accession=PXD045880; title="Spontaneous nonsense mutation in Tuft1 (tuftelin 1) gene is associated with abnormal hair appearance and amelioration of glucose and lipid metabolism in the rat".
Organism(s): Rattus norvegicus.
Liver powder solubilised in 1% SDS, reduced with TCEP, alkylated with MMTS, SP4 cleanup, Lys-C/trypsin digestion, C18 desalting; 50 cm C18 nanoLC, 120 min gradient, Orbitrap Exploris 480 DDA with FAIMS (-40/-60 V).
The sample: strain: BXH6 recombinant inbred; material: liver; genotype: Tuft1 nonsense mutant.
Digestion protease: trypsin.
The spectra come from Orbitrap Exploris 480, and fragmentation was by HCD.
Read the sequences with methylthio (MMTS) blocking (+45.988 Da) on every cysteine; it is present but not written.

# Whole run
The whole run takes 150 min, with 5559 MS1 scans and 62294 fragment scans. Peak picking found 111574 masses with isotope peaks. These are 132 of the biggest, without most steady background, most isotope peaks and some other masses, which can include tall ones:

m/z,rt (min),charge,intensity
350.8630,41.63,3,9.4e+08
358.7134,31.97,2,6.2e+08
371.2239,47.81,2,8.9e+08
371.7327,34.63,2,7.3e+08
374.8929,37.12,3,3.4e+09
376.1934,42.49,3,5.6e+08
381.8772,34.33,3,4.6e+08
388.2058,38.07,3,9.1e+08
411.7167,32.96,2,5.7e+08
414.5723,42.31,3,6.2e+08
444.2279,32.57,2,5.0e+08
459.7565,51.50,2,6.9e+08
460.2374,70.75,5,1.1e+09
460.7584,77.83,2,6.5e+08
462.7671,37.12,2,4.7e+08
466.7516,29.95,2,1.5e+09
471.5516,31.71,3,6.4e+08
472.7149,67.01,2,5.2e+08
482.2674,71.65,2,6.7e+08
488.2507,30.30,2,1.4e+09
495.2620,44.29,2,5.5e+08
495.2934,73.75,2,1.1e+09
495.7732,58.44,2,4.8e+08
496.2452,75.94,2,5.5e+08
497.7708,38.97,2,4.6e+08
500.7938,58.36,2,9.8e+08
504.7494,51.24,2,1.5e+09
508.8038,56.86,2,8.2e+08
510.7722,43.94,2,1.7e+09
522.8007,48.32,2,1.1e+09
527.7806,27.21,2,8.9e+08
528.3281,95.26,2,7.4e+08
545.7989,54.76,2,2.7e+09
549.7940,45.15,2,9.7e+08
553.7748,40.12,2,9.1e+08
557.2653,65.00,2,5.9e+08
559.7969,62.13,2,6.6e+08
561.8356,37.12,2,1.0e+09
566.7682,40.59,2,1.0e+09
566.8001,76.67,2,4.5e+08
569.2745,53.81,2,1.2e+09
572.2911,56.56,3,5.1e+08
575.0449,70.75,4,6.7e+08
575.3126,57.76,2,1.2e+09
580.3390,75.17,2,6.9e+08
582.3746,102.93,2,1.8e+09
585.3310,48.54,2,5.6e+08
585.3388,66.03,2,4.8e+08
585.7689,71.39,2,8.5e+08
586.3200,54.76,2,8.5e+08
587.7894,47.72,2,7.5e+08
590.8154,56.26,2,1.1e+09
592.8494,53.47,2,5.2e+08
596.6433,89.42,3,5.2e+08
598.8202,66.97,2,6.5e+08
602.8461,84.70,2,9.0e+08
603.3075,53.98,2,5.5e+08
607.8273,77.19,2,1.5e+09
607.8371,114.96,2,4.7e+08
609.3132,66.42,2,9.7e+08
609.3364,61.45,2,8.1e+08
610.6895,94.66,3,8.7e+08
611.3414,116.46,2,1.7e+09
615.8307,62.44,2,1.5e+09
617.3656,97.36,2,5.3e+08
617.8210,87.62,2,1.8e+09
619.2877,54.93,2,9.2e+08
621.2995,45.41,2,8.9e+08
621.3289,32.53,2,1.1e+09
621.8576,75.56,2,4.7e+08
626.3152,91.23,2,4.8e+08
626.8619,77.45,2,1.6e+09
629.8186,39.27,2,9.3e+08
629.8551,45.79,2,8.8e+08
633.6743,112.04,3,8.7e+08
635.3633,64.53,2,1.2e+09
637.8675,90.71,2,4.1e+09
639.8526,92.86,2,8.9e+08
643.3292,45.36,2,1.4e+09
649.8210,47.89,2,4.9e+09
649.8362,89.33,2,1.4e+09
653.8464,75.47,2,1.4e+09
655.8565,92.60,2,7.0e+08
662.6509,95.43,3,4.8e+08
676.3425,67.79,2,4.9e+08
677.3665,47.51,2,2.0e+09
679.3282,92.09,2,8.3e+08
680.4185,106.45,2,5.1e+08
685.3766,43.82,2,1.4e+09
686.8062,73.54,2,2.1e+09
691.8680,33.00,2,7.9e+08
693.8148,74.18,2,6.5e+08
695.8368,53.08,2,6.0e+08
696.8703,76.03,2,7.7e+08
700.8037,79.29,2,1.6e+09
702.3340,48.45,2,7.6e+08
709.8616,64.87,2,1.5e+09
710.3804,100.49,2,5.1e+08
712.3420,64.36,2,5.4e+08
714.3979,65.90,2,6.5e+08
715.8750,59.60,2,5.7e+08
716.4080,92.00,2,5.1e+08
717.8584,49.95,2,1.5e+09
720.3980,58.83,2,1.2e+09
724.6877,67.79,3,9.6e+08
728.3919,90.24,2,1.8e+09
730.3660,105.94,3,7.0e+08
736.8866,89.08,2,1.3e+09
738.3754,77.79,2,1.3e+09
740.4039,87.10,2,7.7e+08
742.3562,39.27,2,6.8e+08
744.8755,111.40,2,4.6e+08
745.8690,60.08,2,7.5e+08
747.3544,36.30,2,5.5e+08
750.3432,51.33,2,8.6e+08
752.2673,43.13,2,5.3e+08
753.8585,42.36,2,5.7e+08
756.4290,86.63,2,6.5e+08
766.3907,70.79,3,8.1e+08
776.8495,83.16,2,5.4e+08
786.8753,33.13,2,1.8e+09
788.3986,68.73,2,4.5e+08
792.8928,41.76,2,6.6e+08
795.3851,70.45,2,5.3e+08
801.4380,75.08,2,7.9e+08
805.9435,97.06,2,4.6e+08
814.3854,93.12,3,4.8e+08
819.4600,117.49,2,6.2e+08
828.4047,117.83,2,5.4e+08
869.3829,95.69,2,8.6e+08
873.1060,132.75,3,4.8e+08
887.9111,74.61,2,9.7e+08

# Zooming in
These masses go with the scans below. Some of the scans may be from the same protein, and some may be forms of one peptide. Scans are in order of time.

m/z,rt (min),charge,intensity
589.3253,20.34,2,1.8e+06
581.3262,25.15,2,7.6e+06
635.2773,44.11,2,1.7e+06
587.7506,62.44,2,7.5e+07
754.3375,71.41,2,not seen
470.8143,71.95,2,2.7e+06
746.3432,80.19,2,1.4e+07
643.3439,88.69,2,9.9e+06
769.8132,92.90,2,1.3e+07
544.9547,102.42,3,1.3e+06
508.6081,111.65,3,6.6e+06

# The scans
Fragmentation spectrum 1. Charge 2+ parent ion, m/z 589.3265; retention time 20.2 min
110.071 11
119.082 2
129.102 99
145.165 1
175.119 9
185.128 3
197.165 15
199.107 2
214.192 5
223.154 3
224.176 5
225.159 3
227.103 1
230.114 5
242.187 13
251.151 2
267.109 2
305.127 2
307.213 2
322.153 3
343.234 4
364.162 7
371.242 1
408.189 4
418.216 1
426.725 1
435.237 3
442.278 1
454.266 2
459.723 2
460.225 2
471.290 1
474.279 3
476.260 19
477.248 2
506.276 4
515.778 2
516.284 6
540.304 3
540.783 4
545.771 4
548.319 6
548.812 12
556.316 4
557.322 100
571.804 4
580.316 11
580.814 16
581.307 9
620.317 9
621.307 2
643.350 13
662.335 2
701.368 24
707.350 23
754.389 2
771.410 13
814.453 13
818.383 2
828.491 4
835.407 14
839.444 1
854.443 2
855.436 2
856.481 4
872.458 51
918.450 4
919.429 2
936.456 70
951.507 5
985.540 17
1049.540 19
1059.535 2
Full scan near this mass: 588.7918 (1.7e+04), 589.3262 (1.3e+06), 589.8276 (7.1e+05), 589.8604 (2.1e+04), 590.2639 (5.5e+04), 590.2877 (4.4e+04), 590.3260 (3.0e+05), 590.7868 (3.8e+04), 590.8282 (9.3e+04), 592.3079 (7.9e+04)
Ranking:
1. KITQSNAIM(ox)R: 99%
From: Glutathione S-transferase Mu 1 (Gstm1, P04905)
Peak identities:
  175.119 y_1 +R
  322.153 y_2 +M(ox)
  435.237 y_3 +I
  506.276 y_4 +A
  620.317 y_5 +N
  707.350 y_6 +S
  835.407 y_7 +Q
  936.456 y_8 +T
  1049.540 y_9 +I
  242.187 b_2 +KI
  343.234 b_3 +T
  471.290 b_4 +Q
  856.481 b_8
  305.127 y_2-NH3
  371.242 y_3-CH4SO
  442.278 y_4-CH4SO
  556.316 y_5-CH4SO
  643.350 y_6-CH4SO
  771.410 y_7-CH4SO
  818.383 y_7-NH3
  872.458 y_8-CH4SO
  918.450 y_8-H2O
  919.429 y_8-NH3
  459.723 y_8-H2O^2+
  985.540 y_9-CH4SO
  224.176 b_2-H2O
  225.159 b_2-NH3
  454.266 b_4-NH3
  214.192 a_2
  828.491 a_8
  557.322 parent-CH4SO^2+
  580.316 parent-H2O^2+
  580.814 parent-NH3^2+
  460.225 y_8-H2O^2+ 13C

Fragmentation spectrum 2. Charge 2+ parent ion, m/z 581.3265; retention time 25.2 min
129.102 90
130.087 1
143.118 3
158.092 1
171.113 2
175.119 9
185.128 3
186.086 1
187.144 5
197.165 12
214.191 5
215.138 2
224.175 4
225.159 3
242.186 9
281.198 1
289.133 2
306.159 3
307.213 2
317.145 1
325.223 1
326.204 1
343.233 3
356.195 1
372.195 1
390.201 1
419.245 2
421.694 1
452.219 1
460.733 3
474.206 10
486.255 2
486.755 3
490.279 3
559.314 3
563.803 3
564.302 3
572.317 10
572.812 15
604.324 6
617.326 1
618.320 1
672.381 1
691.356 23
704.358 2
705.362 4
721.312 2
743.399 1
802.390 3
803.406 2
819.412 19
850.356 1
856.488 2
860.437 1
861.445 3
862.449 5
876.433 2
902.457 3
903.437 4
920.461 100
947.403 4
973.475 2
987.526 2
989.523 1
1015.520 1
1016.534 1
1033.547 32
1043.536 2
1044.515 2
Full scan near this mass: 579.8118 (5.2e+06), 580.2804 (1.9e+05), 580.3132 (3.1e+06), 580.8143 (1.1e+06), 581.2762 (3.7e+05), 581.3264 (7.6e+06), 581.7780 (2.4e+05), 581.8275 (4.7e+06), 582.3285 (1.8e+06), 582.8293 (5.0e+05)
Compared with scan 1, this peptide measures about 16.00 Da lighter. Shared peaks include that scan's b_2, b_3, b_8 and y_1. Shifted by that mass: scan 1's y_2 to 306.159, y_3 to 419.245, y_4 to 490.279, y_5 to 604.324, y_6 to 691.356.
Ranking:
1. KITQSNAIMR: 99%
From: Glutathione S-transferase Mu 1 (Gstm1, P04905)
Peak identities:
  175.119 y_1 +R
  306.159 y_2 +M
  419.245 y_3 +I
  490.279 y_4 +A
  604.324 y_5 +N
  691.356 y_6 +S
  819.412 y_7 +Q
  920.461 y_8 +T
  460.733 y_8^2+
  1033.547 y_9 +I
  242.186 b_2 +KI
  343.233 b_3 +T
  743.399 b_7
  856.488 b_8 +I
  987.526 b_9 +M
  158.092 y_1-NH3
  289.133 y_2-NH3
  802.390 y_7-NH3
  902.457 y_8-H2O
  903.437 y_8-NH3
  452.219 y_8-NH3^2+
  224.175 b_2-H2O
  225.159 b_2-NH3
  325.223 b_3-H2O
  326.204 b_3-NH3
  214.191 a_2
  572.317 parent-H2O^2+
  572.812 parent-NH3^2+
  185.128 int. AI
  186.086 int. NA
  187.144 int. IT-CO
  215.138 int. IT
  317.145 int. TQS

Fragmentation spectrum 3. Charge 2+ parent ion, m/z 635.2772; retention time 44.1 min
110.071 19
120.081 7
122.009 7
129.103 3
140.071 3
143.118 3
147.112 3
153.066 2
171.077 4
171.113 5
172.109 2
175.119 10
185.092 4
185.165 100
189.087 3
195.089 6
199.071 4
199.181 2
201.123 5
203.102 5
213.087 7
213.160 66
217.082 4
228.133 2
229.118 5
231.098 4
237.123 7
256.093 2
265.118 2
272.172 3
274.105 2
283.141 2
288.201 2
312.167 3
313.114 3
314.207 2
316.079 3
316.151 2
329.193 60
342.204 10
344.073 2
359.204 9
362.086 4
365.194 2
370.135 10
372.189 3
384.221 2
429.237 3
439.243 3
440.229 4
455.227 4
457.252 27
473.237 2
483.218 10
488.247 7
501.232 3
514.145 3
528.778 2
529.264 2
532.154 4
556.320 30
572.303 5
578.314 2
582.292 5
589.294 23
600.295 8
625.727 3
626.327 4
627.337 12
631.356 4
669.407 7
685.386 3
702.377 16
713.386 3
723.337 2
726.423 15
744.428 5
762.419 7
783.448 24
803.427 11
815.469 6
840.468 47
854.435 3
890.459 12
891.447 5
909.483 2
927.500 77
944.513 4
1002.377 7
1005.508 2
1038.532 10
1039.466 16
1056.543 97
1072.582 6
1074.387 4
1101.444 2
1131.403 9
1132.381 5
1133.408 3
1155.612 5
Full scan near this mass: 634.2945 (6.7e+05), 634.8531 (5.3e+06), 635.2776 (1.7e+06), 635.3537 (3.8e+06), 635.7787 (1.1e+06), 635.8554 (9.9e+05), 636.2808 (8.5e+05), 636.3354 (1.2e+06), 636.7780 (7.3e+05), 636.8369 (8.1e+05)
Ranking:
1. ETCSTLTESPR: 90%
From: Enhancer of mRNA-decapping protein 4 (Edc4, Q3ZAV8)
Peak identities:
  175.119 y_1 +R
  272.172 y_2 +P
  359.204 y_3 +S
  488.247 y_4 +E
  589.294 y_5 +T
  702.377 y_6 +L
  803.427 y_7 +T
  890.459 y_8 +S
  1039.466 y_9 +C
  231.098 b_2 +ET
  213.087 b_2-H2O
  362.086 b_3-H2O
  203.102 a_2

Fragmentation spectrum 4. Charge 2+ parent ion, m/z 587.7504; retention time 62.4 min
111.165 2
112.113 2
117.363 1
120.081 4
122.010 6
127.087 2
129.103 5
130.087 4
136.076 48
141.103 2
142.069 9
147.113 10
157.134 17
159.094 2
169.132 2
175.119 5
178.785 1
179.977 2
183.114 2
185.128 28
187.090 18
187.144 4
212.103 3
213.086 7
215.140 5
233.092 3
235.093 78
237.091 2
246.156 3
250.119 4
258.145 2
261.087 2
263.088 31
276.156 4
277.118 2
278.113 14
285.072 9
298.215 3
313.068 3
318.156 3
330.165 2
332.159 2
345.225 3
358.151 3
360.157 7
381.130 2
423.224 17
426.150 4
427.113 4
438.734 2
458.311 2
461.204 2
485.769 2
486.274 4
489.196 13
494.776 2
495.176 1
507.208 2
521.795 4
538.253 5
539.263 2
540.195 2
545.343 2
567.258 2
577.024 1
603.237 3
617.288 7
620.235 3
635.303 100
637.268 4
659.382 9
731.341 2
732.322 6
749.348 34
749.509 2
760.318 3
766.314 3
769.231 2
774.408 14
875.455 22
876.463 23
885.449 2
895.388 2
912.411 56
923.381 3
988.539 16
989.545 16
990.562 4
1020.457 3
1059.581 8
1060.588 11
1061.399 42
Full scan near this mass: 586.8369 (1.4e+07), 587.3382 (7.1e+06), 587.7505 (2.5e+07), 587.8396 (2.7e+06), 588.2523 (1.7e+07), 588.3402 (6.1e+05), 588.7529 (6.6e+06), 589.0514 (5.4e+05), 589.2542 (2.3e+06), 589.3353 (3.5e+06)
Ranking:
1. LCYNPDFEK: 99%
From: Glutathione S-transferase Mu 1 (Gstm1, P04905) (or a close relative)
Peak identities:
  147.113 y_1 +K
  276.156 y_2 +E
  423.224 y_3 +F
  538.253 y_4 +D
  635.303 y_5 +P
  318.156 y_5^2+
  749.348 y_6 +N
  912.411 y_7 +Y
  1061.399 y_8 +C
  263.088 b_2 +LC
  426.150 b_3 +Y
  540.195 b_4 +N
  129.103 y_1-H2O
  130.087 y_1-NH3
  258.145 y_2-H2O
  617.288 y_5-H2O
  731.341 y_6-H2O
  732.322 y_6-NH3
  895.388 y_7-NH3
  235.093 a_2
  212.103 int. NP
  213.086 int. PD
  250.119 int. YN-CO
  277.118 int. FE
  278.113 int. YN
  285.072 int. CY-CO
  313.068 int. CY
  360.157 int. PDF
  427.113 int. CYN
  489.196 int. PDFE
  120.081 imm F
  136.076 imm Y
Looks chimeric with: IALTDNSLVAR, 2+, precursor 586.84. Ions: y_1 175.119, b_2 185.128, y_2 246.156, b_3 298.215, y_3 345.225, y_4 458.311, y_5 545.343, y_6 659.382, y_7 774.408, y_8 875.455, y_9 988.539, y_10 1059.581

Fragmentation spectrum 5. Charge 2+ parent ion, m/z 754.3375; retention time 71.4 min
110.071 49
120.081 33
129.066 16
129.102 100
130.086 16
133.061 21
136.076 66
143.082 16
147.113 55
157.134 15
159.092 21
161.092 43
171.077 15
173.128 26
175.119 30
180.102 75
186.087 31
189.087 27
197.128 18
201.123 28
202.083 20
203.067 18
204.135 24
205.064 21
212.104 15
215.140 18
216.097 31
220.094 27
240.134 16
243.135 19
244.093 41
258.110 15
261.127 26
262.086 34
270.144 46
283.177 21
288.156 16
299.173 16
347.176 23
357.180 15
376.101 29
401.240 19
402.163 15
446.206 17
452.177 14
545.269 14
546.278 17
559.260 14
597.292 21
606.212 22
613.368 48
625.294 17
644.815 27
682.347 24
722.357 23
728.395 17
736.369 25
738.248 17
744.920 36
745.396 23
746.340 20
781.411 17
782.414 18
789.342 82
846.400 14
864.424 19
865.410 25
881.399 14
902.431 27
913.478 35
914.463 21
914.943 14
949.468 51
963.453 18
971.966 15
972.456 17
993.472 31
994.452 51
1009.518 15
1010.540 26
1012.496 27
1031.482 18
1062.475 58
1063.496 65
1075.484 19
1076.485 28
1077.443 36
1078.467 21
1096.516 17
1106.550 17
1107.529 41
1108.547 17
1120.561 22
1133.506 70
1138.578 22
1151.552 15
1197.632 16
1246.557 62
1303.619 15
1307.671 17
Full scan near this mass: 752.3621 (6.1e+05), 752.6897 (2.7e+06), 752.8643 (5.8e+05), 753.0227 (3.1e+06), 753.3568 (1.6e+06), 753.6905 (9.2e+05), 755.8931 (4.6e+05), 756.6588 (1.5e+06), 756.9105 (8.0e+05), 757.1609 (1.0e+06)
Ranking:
1. GM(ox)GLACGQDPELVR: 90%
From: Dihydropyrimidine dehydrogenase [NADP(+)] (Dpyd, O89000)
Peak identities:
  175.119 y_1 +R
  613.368 y_5
  728.395 y_6 +D
  913.478 y_8 +GQ
  1062.475 y_9 +C
  1133.506 y_10 +A
  1303.619 y_12 +GL
  205.064 b_2 +GM(ox)
  262.086 b_3 +G
  446.206 b_5 +LA

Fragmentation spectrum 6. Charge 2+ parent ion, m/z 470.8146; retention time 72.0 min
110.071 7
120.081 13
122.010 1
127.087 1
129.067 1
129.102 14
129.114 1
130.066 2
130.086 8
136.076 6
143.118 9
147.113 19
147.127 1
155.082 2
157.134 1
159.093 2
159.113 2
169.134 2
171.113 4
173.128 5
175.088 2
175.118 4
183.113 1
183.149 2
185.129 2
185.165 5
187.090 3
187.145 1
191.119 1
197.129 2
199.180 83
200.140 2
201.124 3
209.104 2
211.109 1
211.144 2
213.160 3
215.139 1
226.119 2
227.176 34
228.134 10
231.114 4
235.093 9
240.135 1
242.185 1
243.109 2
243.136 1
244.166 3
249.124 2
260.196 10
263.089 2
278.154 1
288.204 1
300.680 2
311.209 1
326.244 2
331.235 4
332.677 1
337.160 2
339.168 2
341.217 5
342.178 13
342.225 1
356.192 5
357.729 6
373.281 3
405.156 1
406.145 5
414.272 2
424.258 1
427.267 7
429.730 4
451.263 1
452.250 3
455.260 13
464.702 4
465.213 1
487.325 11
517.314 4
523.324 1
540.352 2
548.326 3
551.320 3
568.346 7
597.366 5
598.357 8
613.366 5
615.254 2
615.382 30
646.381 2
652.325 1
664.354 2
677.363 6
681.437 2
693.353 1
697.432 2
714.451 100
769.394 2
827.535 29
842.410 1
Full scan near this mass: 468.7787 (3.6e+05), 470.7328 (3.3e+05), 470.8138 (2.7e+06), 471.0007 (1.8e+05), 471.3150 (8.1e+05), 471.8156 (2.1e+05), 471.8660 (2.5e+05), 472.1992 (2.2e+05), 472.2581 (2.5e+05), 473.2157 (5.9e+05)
Ranking:
1. LLVQNILK: 99%
From: Ephexin-1 (Ngef, Q5BKC9)
Peak identities:
  147.113 y_1 +K
  260.196 y_2 +L
  373.281 y_3 +I
  487.325 y_4 +N
  244.166 y_4^2+
  615.382 y_5 +Q
  714.451 y_6 +V
  357.729 y_6^2+
  827.535 y_7 +L
  414.272 y_7^2+
  227.176 b_2 +LL
  326.244 b_3 +V
  568.346 b_5 +QN
  129.102 y_1-H2O
  130.086 y_1-NH3
  242.185 y_2-H2O
  598.357 y_5-NH3
  551.320 b_5-NH3
  199.180 a_2
  540.352 a_5
  185.165 int. LV-CO
  200.140 int. VQ-CO
  213.160 int. LV
  228.134 int. VQ
  243.109 int. QN
  341.217 int. LVQ
  342.178 int. VQN
  356.192 int. QNI
  455.260 int. LVQN

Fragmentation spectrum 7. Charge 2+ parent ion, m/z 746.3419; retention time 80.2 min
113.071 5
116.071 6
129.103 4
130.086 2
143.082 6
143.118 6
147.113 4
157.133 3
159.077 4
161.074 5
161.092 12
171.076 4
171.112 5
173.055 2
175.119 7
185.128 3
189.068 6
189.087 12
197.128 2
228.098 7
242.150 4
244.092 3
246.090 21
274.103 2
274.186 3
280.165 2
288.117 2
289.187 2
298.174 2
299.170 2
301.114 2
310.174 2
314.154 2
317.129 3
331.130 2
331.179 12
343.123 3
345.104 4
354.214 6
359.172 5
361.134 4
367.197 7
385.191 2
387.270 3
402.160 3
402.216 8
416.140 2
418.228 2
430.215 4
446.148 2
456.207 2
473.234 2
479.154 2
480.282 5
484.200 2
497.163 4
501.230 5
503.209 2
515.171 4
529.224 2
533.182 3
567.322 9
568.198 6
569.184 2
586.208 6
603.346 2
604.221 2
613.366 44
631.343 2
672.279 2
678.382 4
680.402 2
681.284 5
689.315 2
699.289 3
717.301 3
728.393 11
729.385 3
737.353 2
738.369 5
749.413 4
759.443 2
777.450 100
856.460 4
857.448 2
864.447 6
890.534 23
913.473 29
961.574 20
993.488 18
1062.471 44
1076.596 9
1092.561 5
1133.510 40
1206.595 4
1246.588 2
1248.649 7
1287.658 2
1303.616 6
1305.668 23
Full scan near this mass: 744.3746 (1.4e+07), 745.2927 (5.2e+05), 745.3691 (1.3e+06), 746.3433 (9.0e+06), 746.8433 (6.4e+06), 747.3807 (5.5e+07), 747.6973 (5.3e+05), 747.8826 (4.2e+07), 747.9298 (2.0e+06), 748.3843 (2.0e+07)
Relative to scan 5, the neutral mass is about 15.99 Da lighter. The peaks in common include scan 5's y_1, y_5, y_6, y_8, y_9, y_10 and y_12. Shifted by that mass: scan 5's b_2 to 189.068, b_3 to 246.090, b_5 to 430.215.
Ranking:
1. GMGLACGQDPELVR: 99%
From: Dihydropyrimidine dehydrogenase [NADP(+)] (Dpyd, O89000)
Peak identities:
  175.119 y_1 +R
  274.186 y_2 +V
  387.270 y_3 +L
  613.366 y_5 +PE
  728.393 y_6 +D
  856.460 y_7 +Q
  913.473 y_8 +G
  1062.471 y_9 +C
  1133.510 y_10 +A
  1246.588 y_11 +L
  1303.616 y_12 +G
  189.068 b_2 +GM
  246.090 b_3 +G
  359.172 b_4 +L
  430.215 b_5 +A
  161.074 a_2
  331.179 a_4
  402.216 a_5
  242.150 int. GLA
  301.114 int. GQD

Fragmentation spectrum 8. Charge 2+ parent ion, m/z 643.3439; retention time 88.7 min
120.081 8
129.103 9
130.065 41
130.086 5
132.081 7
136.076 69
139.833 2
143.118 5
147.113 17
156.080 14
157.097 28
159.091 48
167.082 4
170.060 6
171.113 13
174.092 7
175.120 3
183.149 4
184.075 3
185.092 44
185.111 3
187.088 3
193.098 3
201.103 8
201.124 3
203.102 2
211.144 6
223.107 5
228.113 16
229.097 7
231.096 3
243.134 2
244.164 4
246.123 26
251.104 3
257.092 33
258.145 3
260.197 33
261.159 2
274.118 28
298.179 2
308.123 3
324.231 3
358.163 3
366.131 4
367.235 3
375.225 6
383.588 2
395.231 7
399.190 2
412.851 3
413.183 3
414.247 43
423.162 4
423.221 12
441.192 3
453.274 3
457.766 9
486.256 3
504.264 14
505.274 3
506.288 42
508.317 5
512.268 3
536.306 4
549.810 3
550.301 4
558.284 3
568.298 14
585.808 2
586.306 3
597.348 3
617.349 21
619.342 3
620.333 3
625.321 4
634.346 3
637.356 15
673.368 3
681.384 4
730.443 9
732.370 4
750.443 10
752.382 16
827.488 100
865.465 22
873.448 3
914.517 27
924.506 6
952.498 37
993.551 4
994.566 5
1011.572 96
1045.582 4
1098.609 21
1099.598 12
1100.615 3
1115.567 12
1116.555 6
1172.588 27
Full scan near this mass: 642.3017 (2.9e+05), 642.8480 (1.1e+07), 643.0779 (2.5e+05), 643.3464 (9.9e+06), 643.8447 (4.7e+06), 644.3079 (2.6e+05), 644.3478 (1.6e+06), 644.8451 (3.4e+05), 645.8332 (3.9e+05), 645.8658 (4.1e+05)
Ranking:
1. LGYSDITIFEK: 90%
From: Dihydropyrimidine dehydrogenase [NADP(+)] (Dpyd, O89000)
Peak identities:
  147.113 y_1 +K
  423.221 y_3 +FE
  536.306 y_4 +I
  637.356 y_5 +T
  750.443 y_6 +I
  865.465 y_7 +D
  952.498 y_8 +S
  1115.567 y_9 +Y
  558.284 y_9^2+
  1172.588 y_10 +G
  171.113 b_2 +LG
  129.103 y_1-H2O
  130.086 y_1-NH3
  258.145 y_2-H2O
  619.342 y_5-H2O
  620.333 y_5-NH3
  143.118 a_2
  308.123 int. GYS
  366.131 int. YSD
  120.081 imm F
  136.076 imm Y
Looks chimeric with: WSPSPLIEDLK, 2+, precursor 642.85. Ions: y_2 260.197, b_2 274.118, y_3 375.225, y_4 504.264, y_5 617.349, y_7 827.488, y_8 914.517, y_9 1011.572, y_10 1098.609

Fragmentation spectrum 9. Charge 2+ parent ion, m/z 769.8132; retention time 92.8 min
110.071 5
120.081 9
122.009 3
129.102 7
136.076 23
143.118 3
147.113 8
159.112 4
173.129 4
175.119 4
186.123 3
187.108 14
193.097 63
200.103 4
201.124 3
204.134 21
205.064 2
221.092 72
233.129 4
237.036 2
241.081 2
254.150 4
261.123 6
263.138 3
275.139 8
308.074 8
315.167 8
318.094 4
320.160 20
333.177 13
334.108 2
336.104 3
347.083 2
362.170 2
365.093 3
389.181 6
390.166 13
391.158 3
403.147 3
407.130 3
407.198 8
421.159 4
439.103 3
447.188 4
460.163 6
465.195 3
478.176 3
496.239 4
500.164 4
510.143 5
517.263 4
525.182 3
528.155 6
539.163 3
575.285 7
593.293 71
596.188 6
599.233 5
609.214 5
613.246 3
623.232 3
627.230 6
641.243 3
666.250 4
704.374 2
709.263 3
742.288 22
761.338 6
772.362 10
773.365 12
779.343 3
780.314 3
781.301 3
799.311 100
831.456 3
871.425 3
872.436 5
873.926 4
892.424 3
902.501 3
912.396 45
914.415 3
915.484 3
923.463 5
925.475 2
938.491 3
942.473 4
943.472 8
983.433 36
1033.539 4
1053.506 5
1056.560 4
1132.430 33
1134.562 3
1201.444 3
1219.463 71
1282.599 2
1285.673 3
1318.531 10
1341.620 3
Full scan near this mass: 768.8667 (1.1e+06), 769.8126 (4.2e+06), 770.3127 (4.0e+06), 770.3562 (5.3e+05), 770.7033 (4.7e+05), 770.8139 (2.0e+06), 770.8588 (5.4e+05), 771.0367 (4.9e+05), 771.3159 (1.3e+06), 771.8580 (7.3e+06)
Ranking:
1. GYVSCALGCPYEGK: 99%
From: Hydroxymethylglutaryl-CoA lyase, mitochondrial (Hmgcl, P97519)
Peak identities:
  147.113 y_1 +K
  204.134 y_2 +G
  333.177 y_3 +E
  496.239 y_4 +Y
  593.293 y_5 +P
  742.288 y_6 +C
  799.311 y_7 +G
  912.396 y_8 +L
  983.433 y_9 +A
  1132.430 y_10 +C
  1219.463 y_11 +S
  1318.531 y_12 +V
  221.092 b_2 +GY
  320.160 b_3 +V
  627.230 b_6 +SCA
  129.102 y_1-H2O
  186.123 y_2-H2O
  187.108 y_2-NH3
  315.167 y_3-H2O
  575.285 y_5-H2O
  781.301 y_7-H2O
  391.158 y_7-H2O^2+
  1201.444 y_11-H2O
  389.181 b_4-H2O
  609.214 b_6-H2O
  193.097 a_2
  599.233 a_6
  233.129 int. PY-CO
  237.036 int. SC
  261.123 int. PY
  263.138 int. YV
  308.074 int. SCA
  318.094 int. VSC-H2O
  336.104 int. VSC
  390.166 int. PYE
  421.159 int. SCAL
  447.188 int. PYEG
  539.163 int. CPYE
  136.076 imm Y
Looks chimeric with: GM(ox)EFLAVPSSYYR, 2+, precursor 768.36. Ions: y_1 175.119, b_2 205.064, b_3 334.108, y_6 772.362, y_7 871.425, y_8 942.473

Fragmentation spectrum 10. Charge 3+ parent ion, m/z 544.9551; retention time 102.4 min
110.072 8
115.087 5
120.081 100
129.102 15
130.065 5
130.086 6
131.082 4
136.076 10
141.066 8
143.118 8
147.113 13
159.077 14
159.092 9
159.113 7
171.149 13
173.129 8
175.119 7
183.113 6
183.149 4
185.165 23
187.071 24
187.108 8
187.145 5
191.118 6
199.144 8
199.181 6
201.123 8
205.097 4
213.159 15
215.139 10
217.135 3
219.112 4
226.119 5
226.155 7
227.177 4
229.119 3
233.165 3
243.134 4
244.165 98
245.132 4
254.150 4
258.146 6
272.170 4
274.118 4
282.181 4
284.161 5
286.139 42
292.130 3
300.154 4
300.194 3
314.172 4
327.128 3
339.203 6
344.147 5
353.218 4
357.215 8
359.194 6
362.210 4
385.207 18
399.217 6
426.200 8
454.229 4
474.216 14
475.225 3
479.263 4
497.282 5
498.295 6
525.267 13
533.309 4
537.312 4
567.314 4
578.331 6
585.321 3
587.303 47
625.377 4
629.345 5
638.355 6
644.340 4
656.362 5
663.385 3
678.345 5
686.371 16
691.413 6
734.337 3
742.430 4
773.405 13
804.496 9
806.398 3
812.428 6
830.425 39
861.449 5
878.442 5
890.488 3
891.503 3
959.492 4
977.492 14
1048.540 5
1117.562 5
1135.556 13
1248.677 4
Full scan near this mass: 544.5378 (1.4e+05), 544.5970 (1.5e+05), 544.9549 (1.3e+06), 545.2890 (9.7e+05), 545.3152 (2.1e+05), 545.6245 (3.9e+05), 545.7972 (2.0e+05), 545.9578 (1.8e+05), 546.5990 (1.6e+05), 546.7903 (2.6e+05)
Ranking:
1. ADVVISAFGSVLDDPK: 99%
From: a variant or close relative of Dihydropyrimidine dehydrogenase [NADP(+)] (Dpyd, O89000)
Peak identities:
  147.113 y_1 +K
  244.165 y_2 +P
  359.194 y_3 +D
  474.216 y_4 +D
  587.303 y_5 +L
  686.371 y_6 +V
  773.405 y_7 +S
  830.425 y_8 +G
  977.492 y_9 +F
  1048.540 y_10 +A
  1135.556 y_11 +S
  187.071 b_2 +AD
  286.139 b_3 +V
  385.207 b_4 +V
  498.295 b_5 +I
  585.321 b_6 +S
  656.362 b_7 +A
  129.102 y_1-H2O
  130.086 y_1-NH3
  226.155 y_2-H2O
  959.492 y_9-H2O
  1117.562 y_11-H2O
  567.314 b_6-H2O
  638.355 b_7-H2O
  159.077 a_2
  258.146 a_3
  357.215 a_4
  159.113 int. SV-CO
  171.149 int. VV-CO
  173.129 int. IS-CO
  183.113 int. IS-H2O
  185.165 int. VI-CO
  187.108 int. SV
  191.118 int. AF-CO
  199.144 int. VV
  201.123 int. IS
  205.097 int. FG
  213.159 int. VI
  219.112 int. AF
  229.119 int. LD
  274.118 int. FGS-H2O
  282.181 int. VIS-H2O
  292.130 int. FGS
  300.194 int. VIS
  314.172 int. DVV
  344.147 int. LDD
  120.081 imm F

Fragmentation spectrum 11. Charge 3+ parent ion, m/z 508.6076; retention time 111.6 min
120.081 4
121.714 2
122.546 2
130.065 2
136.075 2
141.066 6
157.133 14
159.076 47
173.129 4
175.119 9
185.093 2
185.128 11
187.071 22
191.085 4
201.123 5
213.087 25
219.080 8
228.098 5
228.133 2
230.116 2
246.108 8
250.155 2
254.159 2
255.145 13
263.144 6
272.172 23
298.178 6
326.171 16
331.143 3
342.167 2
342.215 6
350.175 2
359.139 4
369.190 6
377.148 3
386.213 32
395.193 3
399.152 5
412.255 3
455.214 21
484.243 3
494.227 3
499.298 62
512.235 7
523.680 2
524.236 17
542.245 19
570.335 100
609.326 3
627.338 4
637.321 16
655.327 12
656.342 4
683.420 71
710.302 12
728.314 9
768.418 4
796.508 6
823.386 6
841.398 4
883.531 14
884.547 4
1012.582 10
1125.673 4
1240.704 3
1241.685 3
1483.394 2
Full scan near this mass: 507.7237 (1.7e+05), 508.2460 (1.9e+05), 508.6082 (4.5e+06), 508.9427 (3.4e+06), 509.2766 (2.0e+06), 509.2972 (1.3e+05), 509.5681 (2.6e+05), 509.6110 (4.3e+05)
Ranking:
1. DAPDIESILALNPR: 99%
From: Dihydropyrimidine dehydrogenase [NADP(+)] (Dpyd, O89000)
Peak identities:
  175.119 y_1 +R
  272.172 y_2 +P
  386.213 y_3 +N
  499.298 y_4 +L
  250.155 y_4^2+
  570.335 y_5 +A
  683.420 y_6 +L
  342.215 y_6^2+
  796.508 y_7 +I
  883.531 y_8 +S
  1012.582 y_9 +E
  1125.673 y_10 +I
  1240.704 y_11 +D
  187.071 b_2 +DA
  399.152 b_4 +PD
  512.235 b_5 +I
  728.314 b_7 +ES
  841.398 b_8 +I
  254.159 y_2-H2O
  255.145 y_2-NH3
  369.190 y_3-NH3
  494.227 b_5-H2O
  710.302 b_7-H2O
  823.386 b_8-H2O
  159.076 a_2
  484.243 a_5
  157.133 int. LA-CO
  173.129 int. SI-CO
  185.093 int. PD-CO
  185.128 int. LA
  201.123 int. SI
  213.087 int. PD
  228.133 int. LN
  326.171 int. PDI
  412.255 int. LALN
  455.214 int. PDIE
  542.245 int. PDIES
  655.327 int. PDIESI

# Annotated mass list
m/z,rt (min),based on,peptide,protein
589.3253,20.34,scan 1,KITQSNAIM(ox)R,Gstm1
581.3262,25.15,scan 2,KITQSNAIMR,Gstm1
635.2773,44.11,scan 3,ETCSTLTESPR,Edc4
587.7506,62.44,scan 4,LCYNPDFEK,Gstm1 (or a close relative)
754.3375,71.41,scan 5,GM(ox)GLACGQDPELVR,Dpyd
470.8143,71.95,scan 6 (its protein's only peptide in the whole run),LLVQNILK,Ngef (rests on one peptide)
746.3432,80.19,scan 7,GMGLACGQDPELVR,Dpyd
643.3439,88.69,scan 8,LGYSDITIFEK,Dpyd
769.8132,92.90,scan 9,GYVSCALGCPYEGK,Hmgcl
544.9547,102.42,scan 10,ADVVISAFGSVLDDPK,a variant or close relative of Dpyd
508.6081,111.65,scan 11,DAPDIESILALNPR,Dpyd

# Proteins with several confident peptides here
- Scans 1, 2 and 4: 2 peptides of Glutathione S-transferase Mu 1 (Gstm1, P04905). These scans cover residues 69-78 and 114-122 of its 218 residues. 1 of the peptides could also come from a close relative.
- Scans 5, 7, 8, 10 and 11: 4 peptides of Dihydropyrimidine dehydrogenase [NADP(+)] (Dpyd, O89000) or of its close relatives.